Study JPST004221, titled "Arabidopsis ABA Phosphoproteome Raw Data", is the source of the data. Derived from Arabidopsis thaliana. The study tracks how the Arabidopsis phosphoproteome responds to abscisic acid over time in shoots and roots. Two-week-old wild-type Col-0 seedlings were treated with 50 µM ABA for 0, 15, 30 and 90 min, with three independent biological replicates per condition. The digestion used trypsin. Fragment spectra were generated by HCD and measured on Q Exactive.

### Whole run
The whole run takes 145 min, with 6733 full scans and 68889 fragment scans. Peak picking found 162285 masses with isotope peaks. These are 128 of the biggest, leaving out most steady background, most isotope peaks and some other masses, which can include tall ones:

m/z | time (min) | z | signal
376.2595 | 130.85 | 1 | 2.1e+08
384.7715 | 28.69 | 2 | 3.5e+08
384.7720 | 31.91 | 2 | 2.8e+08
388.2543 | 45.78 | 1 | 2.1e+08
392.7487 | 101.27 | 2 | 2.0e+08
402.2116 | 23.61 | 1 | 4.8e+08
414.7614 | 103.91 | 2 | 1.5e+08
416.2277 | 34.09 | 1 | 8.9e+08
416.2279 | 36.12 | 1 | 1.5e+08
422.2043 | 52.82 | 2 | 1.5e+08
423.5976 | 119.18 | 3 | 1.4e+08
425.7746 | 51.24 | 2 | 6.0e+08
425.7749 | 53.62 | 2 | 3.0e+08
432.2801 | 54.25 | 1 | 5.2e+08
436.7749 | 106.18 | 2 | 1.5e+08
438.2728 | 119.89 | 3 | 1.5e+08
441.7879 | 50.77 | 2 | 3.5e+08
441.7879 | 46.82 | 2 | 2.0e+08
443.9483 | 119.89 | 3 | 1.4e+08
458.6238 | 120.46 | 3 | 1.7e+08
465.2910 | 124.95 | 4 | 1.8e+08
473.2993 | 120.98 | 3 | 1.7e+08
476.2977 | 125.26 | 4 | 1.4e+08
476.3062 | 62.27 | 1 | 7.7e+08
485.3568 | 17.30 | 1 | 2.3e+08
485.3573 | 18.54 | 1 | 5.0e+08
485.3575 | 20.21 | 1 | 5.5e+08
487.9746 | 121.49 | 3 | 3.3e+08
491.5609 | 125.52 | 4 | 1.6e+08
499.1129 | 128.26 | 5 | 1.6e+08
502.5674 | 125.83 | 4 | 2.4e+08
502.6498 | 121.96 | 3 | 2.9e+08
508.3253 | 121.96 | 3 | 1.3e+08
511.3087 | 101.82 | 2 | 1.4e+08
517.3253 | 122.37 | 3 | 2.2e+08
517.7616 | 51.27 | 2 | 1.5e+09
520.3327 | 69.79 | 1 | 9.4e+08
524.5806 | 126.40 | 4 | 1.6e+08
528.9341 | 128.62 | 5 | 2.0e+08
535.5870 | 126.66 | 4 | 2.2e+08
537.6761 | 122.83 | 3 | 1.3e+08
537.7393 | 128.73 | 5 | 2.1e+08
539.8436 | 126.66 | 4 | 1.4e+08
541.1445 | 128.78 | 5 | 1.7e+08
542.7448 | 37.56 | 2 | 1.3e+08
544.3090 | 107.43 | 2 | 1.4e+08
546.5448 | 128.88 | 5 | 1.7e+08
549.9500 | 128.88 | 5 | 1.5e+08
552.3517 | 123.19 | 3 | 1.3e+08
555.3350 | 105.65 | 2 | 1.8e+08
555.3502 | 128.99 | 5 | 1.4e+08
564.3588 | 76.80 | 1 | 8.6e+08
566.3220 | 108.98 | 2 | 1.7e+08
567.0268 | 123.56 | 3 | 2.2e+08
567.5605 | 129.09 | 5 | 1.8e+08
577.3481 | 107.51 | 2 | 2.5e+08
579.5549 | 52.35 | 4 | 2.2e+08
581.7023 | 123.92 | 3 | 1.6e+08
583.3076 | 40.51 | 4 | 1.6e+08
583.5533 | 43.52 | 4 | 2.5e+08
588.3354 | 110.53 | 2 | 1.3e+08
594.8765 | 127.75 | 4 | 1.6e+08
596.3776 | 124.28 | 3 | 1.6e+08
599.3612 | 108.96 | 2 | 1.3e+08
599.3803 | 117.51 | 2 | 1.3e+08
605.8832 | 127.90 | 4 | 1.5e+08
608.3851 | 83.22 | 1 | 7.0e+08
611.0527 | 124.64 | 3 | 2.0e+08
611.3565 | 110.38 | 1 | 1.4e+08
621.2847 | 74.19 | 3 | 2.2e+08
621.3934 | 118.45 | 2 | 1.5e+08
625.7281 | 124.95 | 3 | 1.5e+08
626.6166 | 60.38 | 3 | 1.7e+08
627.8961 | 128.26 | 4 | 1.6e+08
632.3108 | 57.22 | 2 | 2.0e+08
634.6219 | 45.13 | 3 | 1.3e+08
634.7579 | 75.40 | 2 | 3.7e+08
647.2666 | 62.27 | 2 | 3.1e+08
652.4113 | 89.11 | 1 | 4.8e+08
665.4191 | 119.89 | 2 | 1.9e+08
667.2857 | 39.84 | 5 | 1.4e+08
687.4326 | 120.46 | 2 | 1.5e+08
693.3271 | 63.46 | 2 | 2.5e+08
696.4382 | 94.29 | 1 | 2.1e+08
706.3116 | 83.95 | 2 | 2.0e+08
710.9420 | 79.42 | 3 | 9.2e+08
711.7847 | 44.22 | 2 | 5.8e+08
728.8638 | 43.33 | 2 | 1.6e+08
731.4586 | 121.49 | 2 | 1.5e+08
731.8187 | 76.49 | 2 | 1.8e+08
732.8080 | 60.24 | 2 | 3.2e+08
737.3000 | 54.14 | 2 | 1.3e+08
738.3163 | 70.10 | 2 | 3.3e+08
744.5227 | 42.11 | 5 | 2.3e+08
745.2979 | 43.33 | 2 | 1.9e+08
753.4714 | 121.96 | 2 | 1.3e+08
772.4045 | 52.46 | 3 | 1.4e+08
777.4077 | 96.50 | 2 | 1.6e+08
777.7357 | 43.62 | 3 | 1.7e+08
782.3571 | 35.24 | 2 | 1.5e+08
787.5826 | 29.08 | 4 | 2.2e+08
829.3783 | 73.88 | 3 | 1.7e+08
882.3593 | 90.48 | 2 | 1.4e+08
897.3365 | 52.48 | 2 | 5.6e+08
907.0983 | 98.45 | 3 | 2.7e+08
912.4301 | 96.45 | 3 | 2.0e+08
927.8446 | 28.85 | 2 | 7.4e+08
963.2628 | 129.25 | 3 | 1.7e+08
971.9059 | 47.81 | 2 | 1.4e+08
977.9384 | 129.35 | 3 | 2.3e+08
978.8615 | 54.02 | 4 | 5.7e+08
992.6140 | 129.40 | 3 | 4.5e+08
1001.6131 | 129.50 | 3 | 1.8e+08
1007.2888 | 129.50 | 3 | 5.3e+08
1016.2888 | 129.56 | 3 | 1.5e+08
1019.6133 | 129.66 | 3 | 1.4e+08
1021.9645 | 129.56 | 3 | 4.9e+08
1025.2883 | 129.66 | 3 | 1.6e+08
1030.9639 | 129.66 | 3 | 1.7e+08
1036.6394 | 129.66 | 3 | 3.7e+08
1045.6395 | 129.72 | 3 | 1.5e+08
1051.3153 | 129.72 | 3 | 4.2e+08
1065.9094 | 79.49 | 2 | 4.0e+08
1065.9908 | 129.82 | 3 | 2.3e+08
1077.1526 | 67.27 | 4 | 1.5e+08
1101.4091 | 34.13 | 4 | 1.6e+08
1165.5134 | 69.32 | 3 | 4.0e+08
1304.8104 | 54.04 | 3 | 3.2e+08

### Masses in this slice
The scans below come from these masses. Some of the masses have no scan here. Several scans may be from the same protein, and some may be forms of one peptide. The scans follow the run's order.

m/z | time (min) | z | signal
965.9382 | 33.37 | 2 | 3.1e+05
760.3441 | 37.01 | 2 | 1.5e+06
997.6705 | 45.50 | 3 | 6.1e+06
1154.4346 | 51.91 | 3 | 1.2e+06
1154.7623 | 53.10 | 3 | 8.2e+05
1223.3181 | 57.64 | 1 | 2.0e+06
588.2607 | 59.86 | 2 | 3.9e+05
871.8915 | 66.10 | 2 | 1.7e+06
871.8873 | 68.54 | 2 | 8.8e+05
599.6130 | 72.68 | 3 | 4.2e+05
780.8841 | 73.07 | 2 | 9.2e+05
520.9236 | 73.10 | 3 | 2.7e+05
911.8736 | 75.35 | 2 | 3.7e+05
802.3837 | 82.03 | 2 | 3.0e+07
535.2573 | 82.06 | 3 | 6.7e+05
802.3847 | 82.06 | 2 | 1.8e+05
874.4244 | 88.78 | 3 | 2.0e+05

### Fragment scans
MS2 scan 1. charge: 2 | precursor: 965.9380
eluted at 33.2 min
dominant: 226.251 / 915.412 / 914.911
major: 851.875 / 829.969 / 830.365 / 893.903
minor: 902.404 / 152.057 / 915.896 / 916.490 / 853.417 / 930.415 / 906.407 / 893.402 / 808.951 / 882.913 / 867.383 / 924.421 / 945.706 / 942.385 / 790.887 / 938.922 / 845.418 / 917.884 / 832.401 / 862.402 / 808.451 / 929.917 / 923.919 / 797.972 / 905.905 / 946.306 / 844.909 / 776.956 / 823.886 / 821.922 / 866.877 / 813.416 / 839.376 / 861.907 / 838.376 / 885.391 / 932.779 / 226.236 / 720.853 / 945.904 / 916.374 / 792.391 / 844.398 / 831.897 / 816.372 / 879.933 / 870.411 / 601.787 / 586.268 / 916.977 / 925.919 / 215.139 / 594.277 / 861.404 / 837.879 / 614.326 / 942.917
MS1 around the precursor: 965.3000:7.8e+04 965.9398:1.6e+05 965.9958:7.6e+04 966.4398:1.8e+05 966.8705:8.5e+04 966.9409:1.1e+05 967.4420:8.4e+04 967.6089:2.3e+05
Fragment annotation: none made
Candidate: unidentified

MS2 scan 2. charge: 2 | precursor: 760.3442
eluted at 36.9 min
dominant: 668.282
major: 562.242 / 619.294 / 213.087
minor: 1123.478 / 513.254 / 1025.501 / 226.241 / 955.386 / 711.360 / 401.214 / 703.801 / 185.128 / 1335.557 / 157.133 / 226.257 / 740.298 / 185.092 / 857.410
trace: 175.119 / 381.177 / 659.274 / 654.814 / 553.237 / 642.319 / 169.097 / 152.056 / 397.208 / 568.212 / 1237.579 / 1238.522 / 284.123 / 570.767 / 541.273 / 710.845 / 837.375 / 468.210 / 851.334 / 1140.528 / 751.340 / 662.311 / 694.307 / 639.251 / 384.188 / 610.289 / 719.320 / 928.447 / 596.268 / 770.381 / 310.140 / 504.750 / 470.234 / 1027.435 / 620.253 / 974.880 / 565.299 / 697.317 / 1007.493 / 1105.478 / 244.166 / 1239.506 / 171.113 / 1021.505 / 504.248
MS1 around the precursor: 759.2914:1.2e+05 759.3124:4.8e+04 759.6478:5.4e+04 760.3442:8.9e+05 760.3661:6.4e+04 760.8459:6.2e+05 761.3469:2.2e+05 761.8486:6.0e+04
Fragment annotation: 175.119 y1 +R | 401.214 y3 +PE | 568.212 y4 +S(ph) | 639.251 y5 +A | 740.298 y6 +T | 955.386 y8 +SQ | 1123.478 y10 +PA | 562.242 y10++ | 1335.557 y12 +PD | 668.282 y12++ | 703.801 y13++ +A | 185.128 b2 +LA | 397.208 b4 +PD | 565.299 b6 +PA | 384.188 y3-NH3 | 470.234 y4-H3PO4 | 541.273 y5-H3PO4 | 642.319 y6-H3PO4 | 770.381 y7-H3PO4 | 851.334 y7-NH3 | 857.410 y8-H3PO4 | 928.447 y9-H3PO4 | 1025.501 y10-H3PO4 | 513.254 y10-H3PO4++ | 553.237 y10-H2O++ | 1140.528 y11-H3PO4 | 570.767 y11-H3PO4++ | 1237.579 y12-H3PO4 | 619.294 y12-H3PO4++ | 659.274 y12-H2O++ | 654.814 y13-H3PO4++ | 157.133 a2 | 711.360 prec-H3PO4++ | 751.340 prec-H2O++ | 169.097 int. AP | 185.092 int. PD-CO | 213.087 int. PD | 284.123 int. APD | 310.140 int. PDP | 381.177 int. APDP | 468.210 int. PDPAS | 596.268 int. PDPASQ
Candidate: LAPDPASQTAS(ph)PER - 99%
From: 3-phosphoinositide-dependent protein kinase 1 (PDPK1, Q9XF67)

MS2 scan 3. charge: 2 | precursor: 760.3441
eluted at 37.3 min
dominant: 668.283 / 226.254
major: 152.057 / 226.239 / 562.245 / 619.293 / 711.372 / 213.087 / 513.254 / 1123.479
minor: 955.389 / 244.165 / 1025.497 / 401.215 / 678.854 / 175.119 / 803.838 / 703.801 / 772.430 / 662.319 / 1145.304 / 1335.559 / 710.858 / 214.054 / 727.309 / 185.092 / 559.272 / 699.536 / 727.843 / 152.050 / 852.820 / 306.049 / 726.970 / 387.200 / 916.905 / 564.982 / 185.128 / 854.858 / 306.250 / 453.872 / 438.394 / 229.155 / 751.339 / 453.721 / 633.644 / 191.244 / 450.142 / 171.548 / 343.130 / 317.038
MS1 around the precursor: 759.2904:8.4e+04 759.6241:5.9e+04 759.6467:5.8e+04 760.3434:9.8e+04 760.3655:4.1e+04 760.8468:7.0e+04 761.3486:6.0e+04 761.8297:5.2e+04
The same precursor as scan 2 and at about the same time. Recurring here: scan 2's y1, y3, y8, y10, y10++, y12, y12++ and y13++.
Fragment annotation: 175.119 y1 +R | 401.215 y3 +PE | 955.389 y8 | 1123.479 y10 +PA | 562.245 y10++ | 1335.559 y12 +PD | 668.283 y12++ | 703.801 y13++ +A | 185.128 b2 +LA | 1025.497 y10-H3PO4 | 513.254 y10-H3PO4++ | 619.293 y12-H3PO4++ | 751.339 prec-H2O++
Candidate: LAPDPASQTAS(ph)PER - 70%; LAPDPAS(ph)QTASPER - 10%; LAPDPASQT(ph)ASPER - 10%
The fragments leave the site open.
From: 3-phosphoinositide-dependent protein kinase 1 (PDPK1, Q9XF67)

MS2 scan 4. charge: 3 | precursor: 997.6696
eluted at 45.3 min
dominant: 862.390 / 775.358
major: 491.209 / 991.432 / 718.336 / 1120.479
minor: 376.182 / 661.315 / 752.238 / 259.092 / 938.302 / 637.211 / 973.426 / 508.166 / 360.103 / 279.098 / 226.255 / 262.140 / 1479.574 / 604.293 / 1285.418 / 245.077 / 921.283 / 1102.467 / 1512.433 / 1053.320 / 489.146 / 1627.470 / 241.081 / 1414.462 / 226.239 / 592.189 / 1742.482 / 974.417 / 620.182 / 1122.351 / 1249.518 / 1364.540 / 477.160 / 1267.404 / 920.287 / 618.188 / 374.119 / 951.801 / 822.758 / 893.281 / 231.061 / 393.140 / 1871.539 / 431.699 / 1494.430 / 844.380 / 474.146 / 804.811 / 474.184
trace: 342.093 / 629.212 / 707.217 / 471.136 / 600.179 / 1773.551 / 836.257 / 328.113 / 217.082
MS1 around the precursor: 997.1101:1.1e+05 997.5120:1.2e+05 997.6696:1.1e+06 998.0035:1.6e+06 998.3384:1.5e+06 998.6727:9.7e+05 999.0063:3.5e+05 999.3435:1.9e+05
Fragment annotation: 262.140 y2 +DK | 376.182 y3 +N | 491.209 y4 +D | 604.293 y5 +I | 661.315 y6 +G | 718.336 y7 +G | 775.358 y8 +G | 862.390 y9 +S | 431.699 y9++ | 991.432 y10 +E | 1120.479 y11 +E | 1249.518 y12 +E | 1364.540 y13 +D | 1479.574 y14 +D | 804.811 y15++ +E | 1414.462 y25++ | 279.098 b2 +YD | 393.140 b3 +N | 508.166 b4 +D | 637.211 b5 +E | 752.238 b6 +D | 938.302 b8 +GE | 1053.320 b9 +D | 1512.433 b12 +S(ph)YE | 1627.470 b13 +D | 1742.482 b14 +D | 1871.539 b15 +E | 474.184 y4-NH3 | 844.380 y9-H2O | 973.426 y10-H2O | 1102.467 y11-H2O | 620.182 b5-NH3 | 920.287 b8-H2O | 921.283 b8-NH3 | 1122.351 b10-H3PO4 | 1285.418 b11-H3PO4 | 1494.430 b12-H2O | 1773.551 b15-H3PO4 | 217.082 int. ES | 231.061 int. DD | 241.081 int. EE-H2O | 245.077 int. DE | 259.092 int. EE | 342.093 int. DED-H2O | 360.103 int. DED | 374.119 int. DEE | 474.146 int. DNDE | 489.146 int. EDDE
Candidate: YDNDEDGEDS(ph)YEDDEEESGGGIDNDK - 99%
From: Btz domain-containing protein (AN1_LOCUS1659, A0A654EC30)

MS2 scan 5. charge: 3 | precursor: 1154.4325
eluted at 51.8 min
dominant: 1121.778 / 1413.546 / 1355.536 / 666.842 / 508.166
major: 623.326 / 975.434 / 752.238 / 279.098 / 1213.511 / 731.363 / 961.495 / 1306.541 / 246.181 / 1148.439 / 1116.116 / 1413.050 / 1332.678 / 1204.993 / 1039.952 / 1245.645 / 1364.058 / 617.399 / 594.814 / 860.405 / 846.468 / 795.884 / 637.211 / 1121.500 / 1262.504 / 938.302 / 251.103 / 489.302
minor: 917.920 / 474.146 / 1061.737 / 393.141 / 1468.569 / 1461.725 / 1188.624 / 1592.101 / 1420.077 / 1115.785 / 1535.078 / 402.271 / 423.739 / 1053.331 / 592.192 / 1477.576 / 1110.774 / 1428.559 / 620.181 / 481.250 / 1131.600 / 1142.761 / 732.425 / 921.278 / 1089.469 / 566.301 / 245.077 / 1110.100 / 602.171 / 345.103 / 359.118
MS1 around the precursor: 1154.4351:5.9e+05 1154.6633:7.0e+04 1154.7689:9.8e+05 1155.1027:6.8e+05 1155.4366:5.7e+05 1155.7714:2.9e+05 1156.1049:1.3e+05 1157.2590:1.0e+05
Against scan 4, this peptide measures about 470.29 Da heavier. Shared peaks include scan 4's b2, b3, b4, b5, b6, b8 and b9. Moved by the same mass: scan 4's y2 to 732.425 (y7 here), y3 to 846.468 (y8 here), y4 to 961.495 (y9 here), y6 to 1131.600 (y11 here), y7 to 1188.624 (y12 here).
Fragment annotation: 246.181 y2 +VK | 402.271 y4 +GV | 489.302 y5 +S | 617.399 y6 +K | 732.425 y7 +D | 846.468 y8 +N | 423.739 y8++ | 961.495 y9 +D | 481.250 y9++ | 1131.600 y11 +GI | 566.301 y11++ | 1188.624 y12 +G | 594.814 y12++ | 1245.645 y13 +G | 623.326 y13++ | 1332.678 y14 +S | 666.842 y14++ | 1461.725 y15 +E | 731.363 y15++ | 795.884 y16++ +E | 860.405 y17++ +E | 917.920 y18++ +D | 975.434 y19++ +D | 1039.952 y20++ +E | 1204.993 y22++ +S(ph)Y | 1262.504 y23++ +D | 1355.536 y25++ +GE | 1413.050 y26++ +D | 1477.576 y27++ +E | 1535.078 y28++ +D | 1592.101 y29++ +N | 1061.737 y29+++ | 279.098 b2 +YD | 393.141 b3 +N | 508.166 b4 +D | 637.211 b5 +E | 752.238 b6 +D | 938.302 b8 +GE | 1053.331 b9 +D | 1213.511 y23-H3PO4++ | 1306.541 y25-H3PO4++ | 1364.058 y26-H3PO4++ | 1468.569 y27-H2O++ | 620.181 b5-NH3 | 921.278 b8-NH3 | 251.103 a2 | 1121.778 prec-H3PO4+++ | 1148.439 prec-H2O+++ | 245.077 int. DE | 345.103 int. DND | 359.118 int. NDE | 474.146 int. DNDE | 1413.546 y26++ M+1
Candidate: YDNDEDGEDS(ph)YEDDEEESGGGIDNDKSGVVK - 98%
From: Btz domain-containing protein (AN1_LOCUS1659, A0A654EC30)

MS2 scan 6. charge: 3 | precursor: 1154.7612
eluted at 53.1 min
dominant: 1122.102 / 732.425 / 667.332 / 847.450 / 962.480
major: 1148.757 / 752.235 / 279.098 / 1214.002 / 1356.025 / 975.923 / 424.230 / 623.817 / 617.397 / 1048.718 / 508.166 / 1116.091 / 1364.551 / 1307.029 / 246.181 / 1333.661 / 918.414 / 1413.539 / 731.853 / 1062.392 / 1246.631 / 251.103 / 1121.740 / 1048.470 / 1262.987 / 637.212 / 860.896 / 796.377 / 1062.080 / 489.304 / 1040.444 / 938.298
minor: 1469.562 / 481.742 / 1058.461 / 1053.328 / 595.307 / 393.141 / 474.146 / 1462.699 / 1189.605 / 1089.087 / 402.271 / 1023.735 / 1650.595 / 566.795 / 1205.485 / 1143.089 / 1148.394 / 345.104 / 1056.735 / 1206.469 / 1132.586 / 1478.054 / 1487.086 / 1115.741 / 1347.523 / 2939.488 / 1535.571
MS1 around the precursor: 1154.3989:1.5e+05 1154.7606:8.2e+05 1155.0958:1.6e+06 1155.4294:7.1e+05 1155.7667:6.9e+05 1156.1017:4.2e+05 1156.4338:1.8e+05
Against scan 5, this peptide measures about 0.99 Da heavier. Recurring here: that scan's b6, b8, b9, y2, y4, y5, y6 and y7. Moved by the same mass, divided by the ion's charge: scan 5's y8 to 847.450, y8++ to 424.230, y9 to 962.480, y9++ to 481.742, y11 to 1132.586.
Fragment annotation: 246.181 y2 +VK | 402.271 y4 +GV | 489.304 y5 +S | 617.397 y6 +K | 732.425 y7 +D | 847.450 y8 +N(deam) | 424.230 y8++ | 962.480 y9 +D | 481.742 y9++ | 1132.586 y11 +GI | 566.795 y11++ | 1189.605 y12 +G | 595.307 y12++ | 1246.631 y13 +G | 623.817 y13++ | 1333.661 y14 +S | 667.332 y14++ | 1462.699 y15 +E | 731.853 y15++ | 796.377 y16++ +E | 860.896 y17++ +E | 918.414 y18++ +D | 975.923 y19++ +D | 1040.444 y20++ +E | 1205.485 y22++ +S(ph)Y | 1262.987 y23++ +D | 1356.025 y25++ +GE | 1413.539 y26++ +D | 1478.054 y27++ +E | 1535.571 y28++ +D | 279.098 b2 +YD | 393.141 b3 +N | 508.166 b4 +D | 637.212 b5 +E | 752.235 b6 +D | 938.298 b8 +GE | 1053.328 b9 +D | 1214.002 y23-H3PO4++ | 1307.029 y25-H3PO4++ | 1364.551 y26-H3PO4++ | 251.103 a2 | 1122.102 prec-H3PO4+++ | 1148.757 prec-H2O+++ | 345.104 int. DND | 474.146 int. DNDE
Candidate: YDNDEDGEDS(ph)YEDDEEESGGGIDN(deam)DKSGVVK - 90%
From: Btz domain-containing protein (AN1_LOCUS1659, A0A654EC30)

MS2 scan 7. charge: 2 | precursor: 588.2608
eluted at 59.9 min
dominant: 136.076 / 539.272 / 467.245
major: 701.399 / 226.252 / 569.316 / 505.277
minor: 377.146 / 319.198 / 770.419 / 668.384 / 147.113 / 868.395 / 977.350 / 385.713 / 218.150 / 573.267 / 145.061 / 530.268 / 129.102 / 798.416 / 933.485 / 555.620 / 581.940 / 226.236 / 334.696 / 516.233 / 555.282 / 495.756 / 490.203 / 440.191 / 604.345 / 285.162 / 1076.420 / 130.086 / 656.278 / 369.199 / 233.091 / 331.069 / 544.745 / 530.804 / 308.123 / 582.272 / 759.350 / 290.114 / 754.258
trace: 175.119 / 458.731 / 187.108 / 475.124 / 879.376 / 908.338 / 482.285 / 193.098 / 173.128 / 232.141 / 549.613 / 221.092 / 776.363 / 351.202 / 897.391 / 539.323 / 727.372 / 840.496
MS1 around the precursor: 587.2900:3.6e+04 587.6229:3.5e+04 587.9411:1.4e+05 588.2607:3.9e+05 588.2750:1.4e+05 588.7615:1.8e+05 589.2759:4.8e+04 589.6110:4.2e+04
Fragment annotation: 147.113 y1 +K | 218.150 y2 +A | 319.198 y3 +T | 505.277 y4 +W | 604.345 y5 +V | 701.399 y6 +P | 351.202 y6++ | 868.395 y7 +S(ph) | 516.233 y8++ +Y | 544.745 y9++ +G | 145.061 b2 +SG | 308.123 b3 +Y | 475.124 b4 +S(ph) | 129.102 y1-H2O | 130.086 y1-NH3 | 770.419 y7-H3PO4 | 385.713 y7-H3PO4++ | 933.485 y8-H3PO4 | 467.245 y8-H3PO4++ | 495.756 y9-H3PO4++ | 290.114 b3-H2O | 377.146 b4-H3PO4 | 573.267 b6-H3PO4 | 759.350 b7-H3PO4 | 539.272 prec-H3PO4++ | 193.098 int. GY-CO | 221.092 int. GY | 331.069 int. YS(ph) | 136.076 imm(Y)
Candidate: SGYS(ph)PVWTAK - 99%
From: Btz domain-containing protein (AN1_LOCUS1659, A0A654EC30)

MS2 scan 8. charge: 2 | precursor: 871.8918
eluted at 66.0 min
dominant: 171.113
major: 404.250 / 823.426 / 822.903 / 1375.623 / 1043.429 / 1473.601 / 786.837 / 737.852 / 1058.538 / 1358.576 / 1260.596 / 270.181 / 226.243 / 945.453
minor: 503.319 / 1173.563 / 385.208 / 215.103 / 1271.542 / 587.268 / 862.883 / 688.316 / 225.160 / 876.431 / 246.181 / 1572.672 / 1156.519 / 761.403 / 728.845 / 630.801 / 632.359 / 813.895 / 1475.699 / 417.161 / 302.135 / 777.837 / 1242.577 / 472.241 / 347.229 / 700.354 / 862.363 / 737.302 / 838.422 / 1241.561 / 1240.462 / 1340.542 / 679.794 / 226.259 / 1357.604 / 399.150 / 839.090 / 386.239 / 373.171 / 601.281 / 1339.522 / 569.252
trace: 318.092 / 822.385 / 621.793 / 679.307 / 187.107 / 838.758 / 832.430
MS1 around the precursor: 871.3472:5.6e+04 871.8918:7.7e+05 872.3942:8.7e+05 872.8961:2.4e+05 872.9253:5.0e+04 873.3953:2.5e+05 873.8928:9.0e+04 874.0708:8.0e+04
Fragment annotation: 246.181 y2 +VK | 347.229 y3 +T | 404.250 y4 +G | 503.319 y5 +V | 632.359 y6 +E | 761.403 y7 +E | 876.431 y8 +D | 1043.429 y9 +S(ph) | 1156.519 y10 +L | 1271.542 y11 +D | 1358.576 y12 +S | 679.794 y12++ | 1473.601 y13 +D | 737.302 y13++ | 1572.672 y14 +V | 786.837 y14++ | 171.113 b2 +AV | 270.181 b3 +V | 385.208 b4 +D | 472.241 b5 +S | 587.268 b6 +D | 700.354 b7 +L | 1240.462 b11 | 1339.522 b12 +V | 386.239 y4-H2O | 945.453 y9-H3PO4 | 1058.538 y10-H3PO4 | 1173.563 y11-H3PO4 | 1260.596 y12-H3PO4 | 630.801 y12-H3PO4++ | 1375.623 y13-H3PO4 | 688.316 y13-H3PO4++ | 737.852 y14-H3PO4++ | 777.837 y14-H2O++ | 569.252 b6-H2O | 1241.561 b12-H3PO4 | 822.903 prec-H3PO4++ | 862.883 prec-H2O++ | 187.107 int. VD-CO | 215.103 int. VD | 302.135 int. VDS | 318.092 int. DSD | 417.161 int. VDSD
Candidate: AVVDSDLS(ph)DEEVGTVK - 99%
From: Btz domain-containing protein (AN1_LOCUS1659, A0A654EC30)

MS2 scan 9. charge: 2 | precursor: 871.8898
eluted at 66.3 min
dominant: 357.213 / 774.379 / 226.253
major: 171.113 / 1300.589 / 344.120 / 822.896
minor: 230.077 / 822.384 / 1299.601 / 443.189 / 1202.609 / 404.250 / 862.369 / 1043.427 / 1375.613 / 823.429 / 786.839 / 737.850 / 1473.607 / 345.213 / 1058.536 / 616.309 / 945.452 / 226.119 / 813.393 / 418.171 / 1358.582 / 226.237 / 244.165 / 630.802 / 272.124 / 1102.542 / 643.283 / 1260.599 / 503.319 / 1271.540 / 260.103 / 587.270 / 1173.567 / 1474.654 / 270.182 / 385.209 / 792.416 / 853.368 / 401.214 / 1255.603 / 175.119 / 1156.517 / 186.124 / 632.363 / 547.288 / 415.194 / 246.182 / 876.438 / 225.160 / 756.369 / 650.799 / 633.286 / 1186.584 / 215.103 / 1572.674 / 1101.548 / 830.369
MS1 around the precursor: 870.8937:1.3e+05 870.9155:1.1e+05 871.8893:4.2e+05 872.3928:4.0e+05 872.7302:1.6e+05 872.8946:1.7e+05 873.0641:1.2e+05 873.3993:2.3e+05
The same precursor as scan 8 and at about the same time. The peaks in common include that scan's y8, y9, y10, y11, y12, y13, y14 and y14++.
Fragment annotation: 246.182 y2 +VK | 404.250 y4 +GT | 503.319 y5 +V | 632.363 y6 +E | 876.438 y8 +DE | 1043.427 y9 +S(ph) | 1156.517 y10 +L | 1271.540 y11 +D | 1358.582 y12 +S | 1473.607 y13 +D | 1572.674 y14 +V | 786.839 y14++ | 171.113 b2 +AV | 270.182 b3 +V | 385.209 b4 +D | 587.270 b6 +SD | 945.452 y9-H3PO4 | 1058.536 y10-H3PO4 | 1173.567 y11-H3PO4 | 1260.599 y12-H3PO4 | 630.802 y12-H3PO4++ | 1375.613 y13-H3PO4 | 737.850 y14-H3PO4++ | 357.213 a4 | 822.896 prec-H3PO4++
Candidate: AVVDSDLS(ph)DEEVGTVK - 99%
From: Btz domain-containing protein (AN1_LOCUS1659, A0A654EC30)

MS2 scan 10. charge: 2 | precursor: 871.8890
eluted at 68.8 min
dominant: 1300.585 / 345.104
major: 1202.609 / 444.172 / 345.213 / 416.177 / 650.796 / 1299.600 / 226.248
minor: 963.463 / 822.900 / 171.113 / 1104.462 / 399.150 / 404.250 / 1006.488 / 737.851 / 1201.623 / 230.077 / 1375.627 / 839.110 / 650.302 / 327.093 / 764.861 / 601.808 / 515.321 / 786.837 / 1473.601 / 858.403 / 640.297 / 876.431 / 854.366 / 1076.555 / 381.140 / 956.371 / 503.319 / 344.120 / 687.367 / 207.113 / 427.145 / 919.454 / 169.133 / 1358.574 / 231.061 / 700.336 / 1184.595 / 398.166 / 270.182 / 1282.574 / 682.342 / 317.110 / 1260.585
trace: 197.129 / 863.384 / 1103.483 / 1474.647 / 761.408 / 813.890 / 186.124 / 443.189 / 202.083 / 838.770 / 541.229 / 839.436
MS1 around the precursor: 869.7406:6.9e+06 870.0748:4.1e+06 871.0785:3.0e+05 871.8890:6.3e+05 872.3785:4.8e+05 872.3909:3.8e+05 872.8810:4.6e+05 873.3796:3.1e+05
Same precursor as scan 9, but 2 min later. A modification may sit on another residue here, which would move the fragments between the two sites. The peaks in common include scan 9's b2, b3, y4, y5, y8, y12, y13 and y14++.
Fragment annotation: 404.250 y4 | 503.319 y5 +V | 761.408 y7 +EE | 876.431 y8 +D | 963.463 y9 +S | 1076.555 y10 +L | 1358.574 y12 +S(ph)D | 1473.601 y13 +D | 786.837 y14++ +V | 171.113 b2 +AV | 270.182 b3 +V | 1260.585 y12-H3PO4 | 1375.627 y13-H3PO4 | 737.851 y14-H3PO4++ | 682.342 b7-H3PO4 | 822.900 prec-H3PO4++ | 863.384 prec-NH3++
Candidate: AVVDS(ph)DLSDEEVGTVK - 99%
From: Btz domain-containing protein (AN1_LOCUS1659, A0A654EC30)

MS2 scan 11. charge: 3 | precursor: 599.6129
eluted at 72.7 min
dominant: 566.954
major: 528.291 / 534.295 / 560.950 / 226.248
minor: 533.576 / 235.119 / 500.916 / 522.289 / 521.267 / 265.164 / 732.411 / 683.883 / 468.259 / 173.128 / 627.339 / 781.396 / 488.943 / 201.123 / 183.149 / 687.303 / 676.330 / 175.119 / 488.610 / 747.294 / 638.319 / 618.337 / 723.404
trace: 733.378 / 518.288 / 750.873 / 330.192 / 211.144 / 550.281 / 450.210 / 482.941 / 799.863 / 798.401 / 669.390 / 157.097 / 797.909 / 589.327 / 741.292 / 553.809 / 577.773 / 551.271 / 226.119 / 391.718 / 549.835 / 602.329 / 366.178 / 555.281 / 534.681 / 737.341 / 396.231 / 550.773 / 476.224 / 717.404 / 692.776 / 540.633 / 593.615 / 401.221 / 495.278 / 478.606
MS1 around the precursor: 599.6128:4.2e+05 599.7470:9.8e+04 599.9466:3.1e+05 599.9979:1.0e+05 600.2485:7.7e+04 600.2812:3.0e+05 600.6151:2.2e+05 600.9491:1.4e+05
Fragment annotation: 175.119 y1 +R | 265.164 y4++ +PTR | 476.224 y8++ | 235.119 b2 +HP | 495.278 b4 +LF | 391.718 y7-H3PO4++ | 676.330 y12-H3PO4++ | 781.396 y14-H3PO4++ | 330.192 b3-H2O | 450.210 b8-H2O++ | 566.954 prec-H3PO4+++ | 593.615 prec-H2O+++
Candidate: HPLFAIS(ph)APSS(ph)PTRR - 80%; HPLFAIS(ph)APS(ph)SPTRR - 15%
The fragments leave the site open.
From: BES1/BZR1 homolog protein 2 (BEH2, Q94A43)

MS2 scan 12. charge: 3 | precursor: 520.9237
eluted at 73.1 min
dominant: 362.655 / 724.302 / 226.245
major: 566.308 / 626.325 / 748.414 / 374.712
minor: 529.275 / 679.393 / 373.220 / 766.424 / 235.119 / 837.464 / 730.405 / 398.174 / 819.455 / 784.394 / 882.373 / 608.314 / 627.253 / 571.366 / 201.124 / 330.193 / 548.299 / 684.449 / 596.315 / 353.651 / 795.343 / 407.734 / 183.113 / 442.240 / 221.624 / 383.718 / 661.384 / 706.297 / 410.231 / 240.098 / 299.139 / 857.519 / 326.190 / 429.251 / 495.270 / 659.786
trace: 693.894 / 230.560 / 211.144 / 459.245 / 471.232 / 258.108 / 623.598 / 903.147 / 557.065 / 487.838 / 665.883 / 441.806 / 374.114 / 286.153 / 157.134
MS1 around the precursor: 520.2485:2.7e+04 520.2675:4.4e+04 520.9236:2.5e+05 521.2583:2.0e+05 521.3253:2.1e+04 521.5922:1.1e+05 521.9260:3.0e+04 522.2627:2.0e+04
Fragment annotation: 373.220 y3 +PTR | 627.253 y5 +SS(ph) | 724.302 y6 +P | 362.655 y6++ | 795.343 y7 +A | 398.174 y7++ | 882.373 y8 +S | 235.119 b2 +HP | 495.270 b4 +LF | 566.308 b5 +A | 679.393 b6 +I | 766.424 b7 +S | 383.718 b7++ | 837.464 b8 +A | 442.240 y4-H3PO4 | 221.624 y4-H3PO4++ | 529.275 y5-H3PO4 | 626.325 y6-H3PO4 | 706.297 y6-H2O | 353.651 y6-H2O++ | 784.394 y8-H3PO4 | 330.193 b3-H2O | 548.299 b5-H2O | 661.384 b6-H2O | 748.414 b7-H2O | 374.712 b7-H2O++ | 819.455 b8-H2O | 410.231 b8-H2O++ | 183.113 int. IS-H2O | 201.124 int. IS | 211.144 int. PL | 429.251 int. PLFA
Candidate: HPLFAISAPSS(ph)PTR - 98%
From: BES1/BZR1 homolog protein 2 (BEH2, Q94A43)

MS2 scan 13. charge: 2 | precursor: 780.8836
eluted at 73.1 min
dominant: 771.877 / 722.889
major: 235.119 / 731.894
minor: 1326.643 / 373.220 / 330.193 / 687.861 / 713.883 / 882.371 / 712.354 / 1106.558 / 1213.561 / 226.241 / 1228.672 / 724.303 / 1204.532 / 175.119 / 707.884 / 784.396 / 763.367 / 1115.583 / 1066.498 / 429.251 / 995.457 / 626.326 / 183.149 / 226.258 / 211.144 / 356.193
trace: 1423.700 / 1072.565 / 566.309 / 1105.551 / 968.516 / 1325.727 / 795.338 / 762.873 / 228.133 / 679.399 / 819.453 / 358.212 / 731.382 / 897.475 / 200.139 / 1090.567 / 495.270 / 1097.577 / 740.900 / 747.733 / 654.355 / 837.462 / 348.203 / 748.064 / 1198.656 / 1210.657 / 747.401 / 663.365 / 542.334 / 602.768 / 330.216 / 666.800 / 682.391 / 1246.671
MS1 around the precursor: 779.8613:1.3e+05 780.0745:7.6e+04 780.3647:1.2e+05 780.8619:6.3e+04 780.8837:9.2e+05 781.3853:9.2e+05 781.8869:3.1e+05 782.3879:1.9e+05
Same neutral mass as scan 12, at another charge and at about the same time. Recurring here: scan 12's b4, b5, b6, b8, y3, y6, y7 and y8.
Fragment annotation: 175.119 y1 +R | 373.220 y3 +PT | 724.303 y6 +PSS(ph) | 795.338 y7 +A | 882.371 y8 +S | 995.457 y9 +I | 1066.498 y10 +A | 1213.561 y11 +F | 1326.643 y12 +L | 1423.700 y13 +P | 712.354 y13++ | 235.119 b2 +HP | 348.203 b3 +L | 495.270 b4 +F | 566.309 b5 +A | 679.399 b6 +I | 837.462 b8 +SA | 356.193 y3-NH3 | 626.326 y6-H3PO4 | 784.396 y8-H3PO4 | 897.475 y9-H3PO4 | 968.516 y10-H3PO4 | 1115.583 y11-H3PO4 | 1228.672 y12-H3PO4 | 1325.727 y13-H3PO4 | 663.365 y13-H3PO4++ | 330.193 b3-H2O | 819.453 b8-H2O | 1090.567 b11-H3PO4 | 731.894 prec-H3PO4++ | 771.877 prec-H2O++ | 183.149 int. PL-CO | 211.144 int. PL | 358.212 int. PLF | 429.251 int. PLFA | 542.334 int. PLFAI
Candidate: HPLFAISAPSS(ph)PTR - 80%; HPLFAISAPS(ph)SPTR - 20%
The fragments leave the site open.
From: BES1/BZR1 homolog protein 2 (BEH2, Q94A43)

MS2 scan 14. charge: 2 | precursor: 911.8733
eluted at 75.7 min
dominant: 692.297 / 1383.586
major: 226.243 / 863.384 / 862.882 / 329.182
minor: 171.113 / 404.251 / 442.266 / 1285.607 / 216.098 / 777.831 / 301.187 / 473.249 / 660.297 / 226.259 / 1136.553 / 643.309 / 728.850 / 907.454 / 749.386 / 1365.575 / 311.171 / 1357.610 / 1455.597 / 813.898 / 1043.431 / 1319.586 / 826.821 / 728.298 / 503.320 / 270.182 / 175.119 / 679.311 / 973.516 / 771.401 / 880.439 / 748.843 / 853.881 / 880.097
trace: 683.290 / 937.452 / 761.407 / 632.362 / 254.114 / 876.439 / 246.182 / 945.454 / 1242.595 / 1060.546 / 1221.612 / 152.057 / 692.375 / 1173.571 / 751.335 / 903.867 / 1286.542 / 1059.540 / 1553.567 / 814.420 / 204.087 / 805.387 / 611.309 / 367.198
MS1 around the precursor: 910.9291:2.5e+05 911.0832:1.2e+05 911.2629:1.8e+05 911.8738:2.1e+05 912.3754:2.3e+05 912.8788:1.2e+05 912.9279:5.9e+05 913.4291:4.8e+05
Compared with scan 8, the neutral mass is about 79.96 Da heavier. The peaks in common include scan 8's b3, y2, y4, y5, y6, y7, y8 and y9. Moved by the same mass, divided by the ion's charge: that scan's y13 to 1553.567, y14++ to 826.821.
Fragment annotation: 246.182 y2 +VK | 404.251 y4 +GT | 503.320 y5 +V | 632.362 y6 +E | 761.407 y7 +E | 876.439 y8 +D | 1043.431 y9 +S(ph) | 1553.567 y13 | 826.821 y14++ +V | 171.113 b2 +AV | 270.182 b3 +V | 945.454 y9-H3PO4 | 1173.571 y11-H3PO4 | 1455.597 y13-H3PO4 | 728.298 y13-H3PO4++ | 777.831 y14-H3PO4++ | 367.198 b4-H2O | 862.882 prec-H3PO4++ | 863.384 prec-H3PO4++ M+1
Candidate: AVVDS(ph)DLS(ph)DEEVGTVK - 99%
From: Btz domain-containing protein (AN1_LOCUS1659, A0A654EC30)

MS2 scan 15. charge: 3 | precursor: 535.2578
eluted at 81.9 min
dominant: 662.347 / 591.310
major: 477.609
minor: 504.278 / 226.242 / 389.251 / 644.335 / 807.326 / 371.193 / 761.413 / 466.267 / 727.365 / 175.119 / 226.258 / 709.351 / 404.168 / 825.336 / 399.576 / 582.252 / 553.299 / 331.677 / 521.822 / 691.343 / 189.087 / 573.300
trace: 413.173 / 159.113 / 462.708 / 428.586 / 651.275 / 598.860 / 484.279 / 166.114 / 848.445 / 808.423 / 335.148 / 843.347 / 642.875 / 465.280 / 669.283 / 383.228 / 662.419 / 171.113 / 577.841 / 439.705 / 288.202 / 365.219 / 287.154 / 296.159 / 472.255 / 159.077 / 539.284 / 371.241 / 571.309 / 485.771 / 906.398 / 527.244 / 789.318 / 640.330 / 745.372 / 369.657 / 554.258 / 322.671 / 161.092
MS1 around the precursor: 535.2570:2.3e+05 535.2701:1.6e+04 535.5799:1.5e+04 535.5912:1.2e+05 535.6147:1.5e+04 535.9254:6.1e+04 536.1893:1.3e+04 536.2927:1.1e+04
Fragment annotation: 175.119 y1 +R | 288.202 y2 +L | 389.251 y3 +T | 504.278 y4 +D | 591.310 y5 +S | 296.159 y5++ | 662.347 y6 +A | 331.677 y6++ | 761.413 y7 +V | 848.445 y8 +S | 189.087 b2 +TS | 582.252 b5 +S(ph)LL | 669.283 b6 +S | 843.347 b8 +SS | 371.241 y3-H2O | 573.300 y5-H2O | 287.154 y5-H2O++ | 644.335 y6-H2O | 322.671 y6-H2O++ | 371.193 b4-H3PO4 | 484.279 b5-H3PO4 | 571.309 b6-H3PO4 | 651.275 b6-H2O | 745.372 b8-H3PO4 | 825.336 b8-H2O | 161.092 a2 | 554.258 a5 | 159.077 int. AS | 171.113 int. VA
Candidate: TSS(ph)LLSSSVASDTLR - 85%; TS(ph)SLLSSSVASDTLR - 5%; T(ph)SSLLSSSVASDTLR - 5%
The fragments leave the site open.
From: AT5g35440/MOK9_2 (NOT10, Q93ZI7)

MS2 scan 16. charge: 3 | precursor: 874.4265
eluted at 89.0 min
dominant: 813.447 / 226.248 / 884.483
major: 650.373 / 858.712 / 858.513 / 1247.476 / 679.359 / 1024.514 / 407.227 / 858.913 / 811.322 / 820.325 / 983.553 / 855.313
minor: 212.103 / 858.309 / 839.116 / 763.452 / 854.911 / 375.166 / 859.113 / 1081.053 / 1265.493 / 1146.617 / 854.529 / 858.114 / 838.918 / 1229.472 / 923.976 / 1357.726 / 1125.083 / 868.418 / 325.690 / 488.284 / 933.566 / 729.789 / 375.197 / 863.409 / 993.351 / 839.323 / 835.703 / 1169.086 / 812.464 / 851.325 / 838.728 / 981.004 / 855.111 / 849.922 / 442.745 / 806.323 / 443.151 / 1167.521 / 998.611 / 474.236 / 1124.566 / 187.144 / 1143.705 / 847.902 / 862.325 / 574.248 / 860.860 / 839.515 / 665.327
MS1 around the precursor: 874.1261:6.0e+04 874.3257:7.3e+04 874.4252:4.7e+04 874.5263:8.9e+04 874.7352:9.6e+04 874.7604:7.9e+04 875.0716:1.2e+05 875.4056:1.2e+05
Fragment annotation: 650.373 y5 | 325.690 y5++ | 763.452 y6 +L | 933.566 y8 +GI | 1143.705 y10 +PL | 923.976 y17++ | 981.004 y18++ +N | 1024.514 y19++ +S | 1081.053 y20++ +L | 1124.566 y21++ +S | 574.248 b6 | 1167.521 b23++ | 443.151 b5-H2O | 868.418 prec-H2O+++
Candidate: GDNSSLSNTGNNDDSPLGILPHQIR - 90%
From: Ubiquitin-like modifier-activating enzyme atg7 (ATG7, Q94CD5)

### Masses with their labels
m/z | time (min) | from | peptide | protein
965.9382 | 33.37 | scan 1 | no label | -
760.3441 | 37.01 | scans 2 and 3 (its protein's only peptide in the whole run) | LAPDPASQTAS(ph)PER | PDPK1 (rests on one peptide)
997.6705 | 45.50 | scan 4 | YDNDEDGEDS(ph)YEDDEEESGGGIDNDK | Btz domain-containing protein (A0A654EC30)
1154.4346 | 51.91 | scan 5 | YDNDEDGEDS(ph)YEDDEEESGGGIDNDKSGVVK | Btz domain-containing protein (A0A654EC30)
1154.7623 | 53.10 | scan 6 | YDNDEDGEDS(ph)YEDDEEESGGGIDN(deam)DKSGVVK | Btz domain-containing protein (A0A654EC30)
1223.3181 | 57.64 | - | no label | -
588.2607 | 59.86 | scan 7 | SGYS(ph)PVWTAK | Btz domain-containing protein (A0A654EC30)
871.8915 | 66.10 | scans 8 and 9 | AVVDSDLS(ph)DEEVGTVK | Btz domain-containing protein (A0A654EC30)
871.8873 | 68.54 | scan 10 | AVVDS(ph)DLSDEEVGTVK | Btz domain-containing protein (A0A654EC30)
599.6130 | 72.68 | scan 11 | HPLFAIS(ph)APSS(ph)PTRR (site uncertain) | BEH2
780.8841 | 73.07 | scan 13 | HPLFAISAPSS(ph)PTR (site uncertain) | BEH2
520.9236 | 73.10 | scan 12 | HPLFAISAPSS(ph)PTR | BEH2
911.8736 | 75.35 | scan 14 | AVVDS(ph)DLS(ph)DEEVGTVK | Btz domain-containing protein (A0A654EC30)
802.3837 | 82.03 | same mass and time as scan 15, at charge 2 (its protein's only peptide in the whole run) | TSS(ph)LLSSSVASDTLR (site uncertain) | NOT10 (rests on one peptide)
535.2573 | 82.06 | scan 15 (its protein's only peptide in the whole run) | TSS(ph)LLSSSVASDTLR (site uncertain) | NOT10 (rests on one peptide)
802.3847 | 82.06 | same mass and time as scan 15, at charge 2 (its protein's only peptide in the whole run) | TSS(ph)LLSSSVASDTLR (site uncertain) | NOT10 (rests on one peptide)
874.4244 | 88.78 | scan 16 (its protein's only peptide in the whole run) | GDNSSLSNTGNNDDSPLGILPHQIR | ATG7 (rests on one peptide)

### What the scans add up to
- Scans 4, 5, 6, 7, 8, 9, 10 and 14: 4 peptides of Btz domain-containing protein (AN1_LOCUS1659, A0A654EC30). These scans cover residues 45-91 and 325-334 of its 619 residues.
- Scans 11, 12 and 13: 2 peptides of BES1/BZR1 homolog protein 2 (BEH2, Q94A43). These scans cover residues 202-216 of its 318 residues.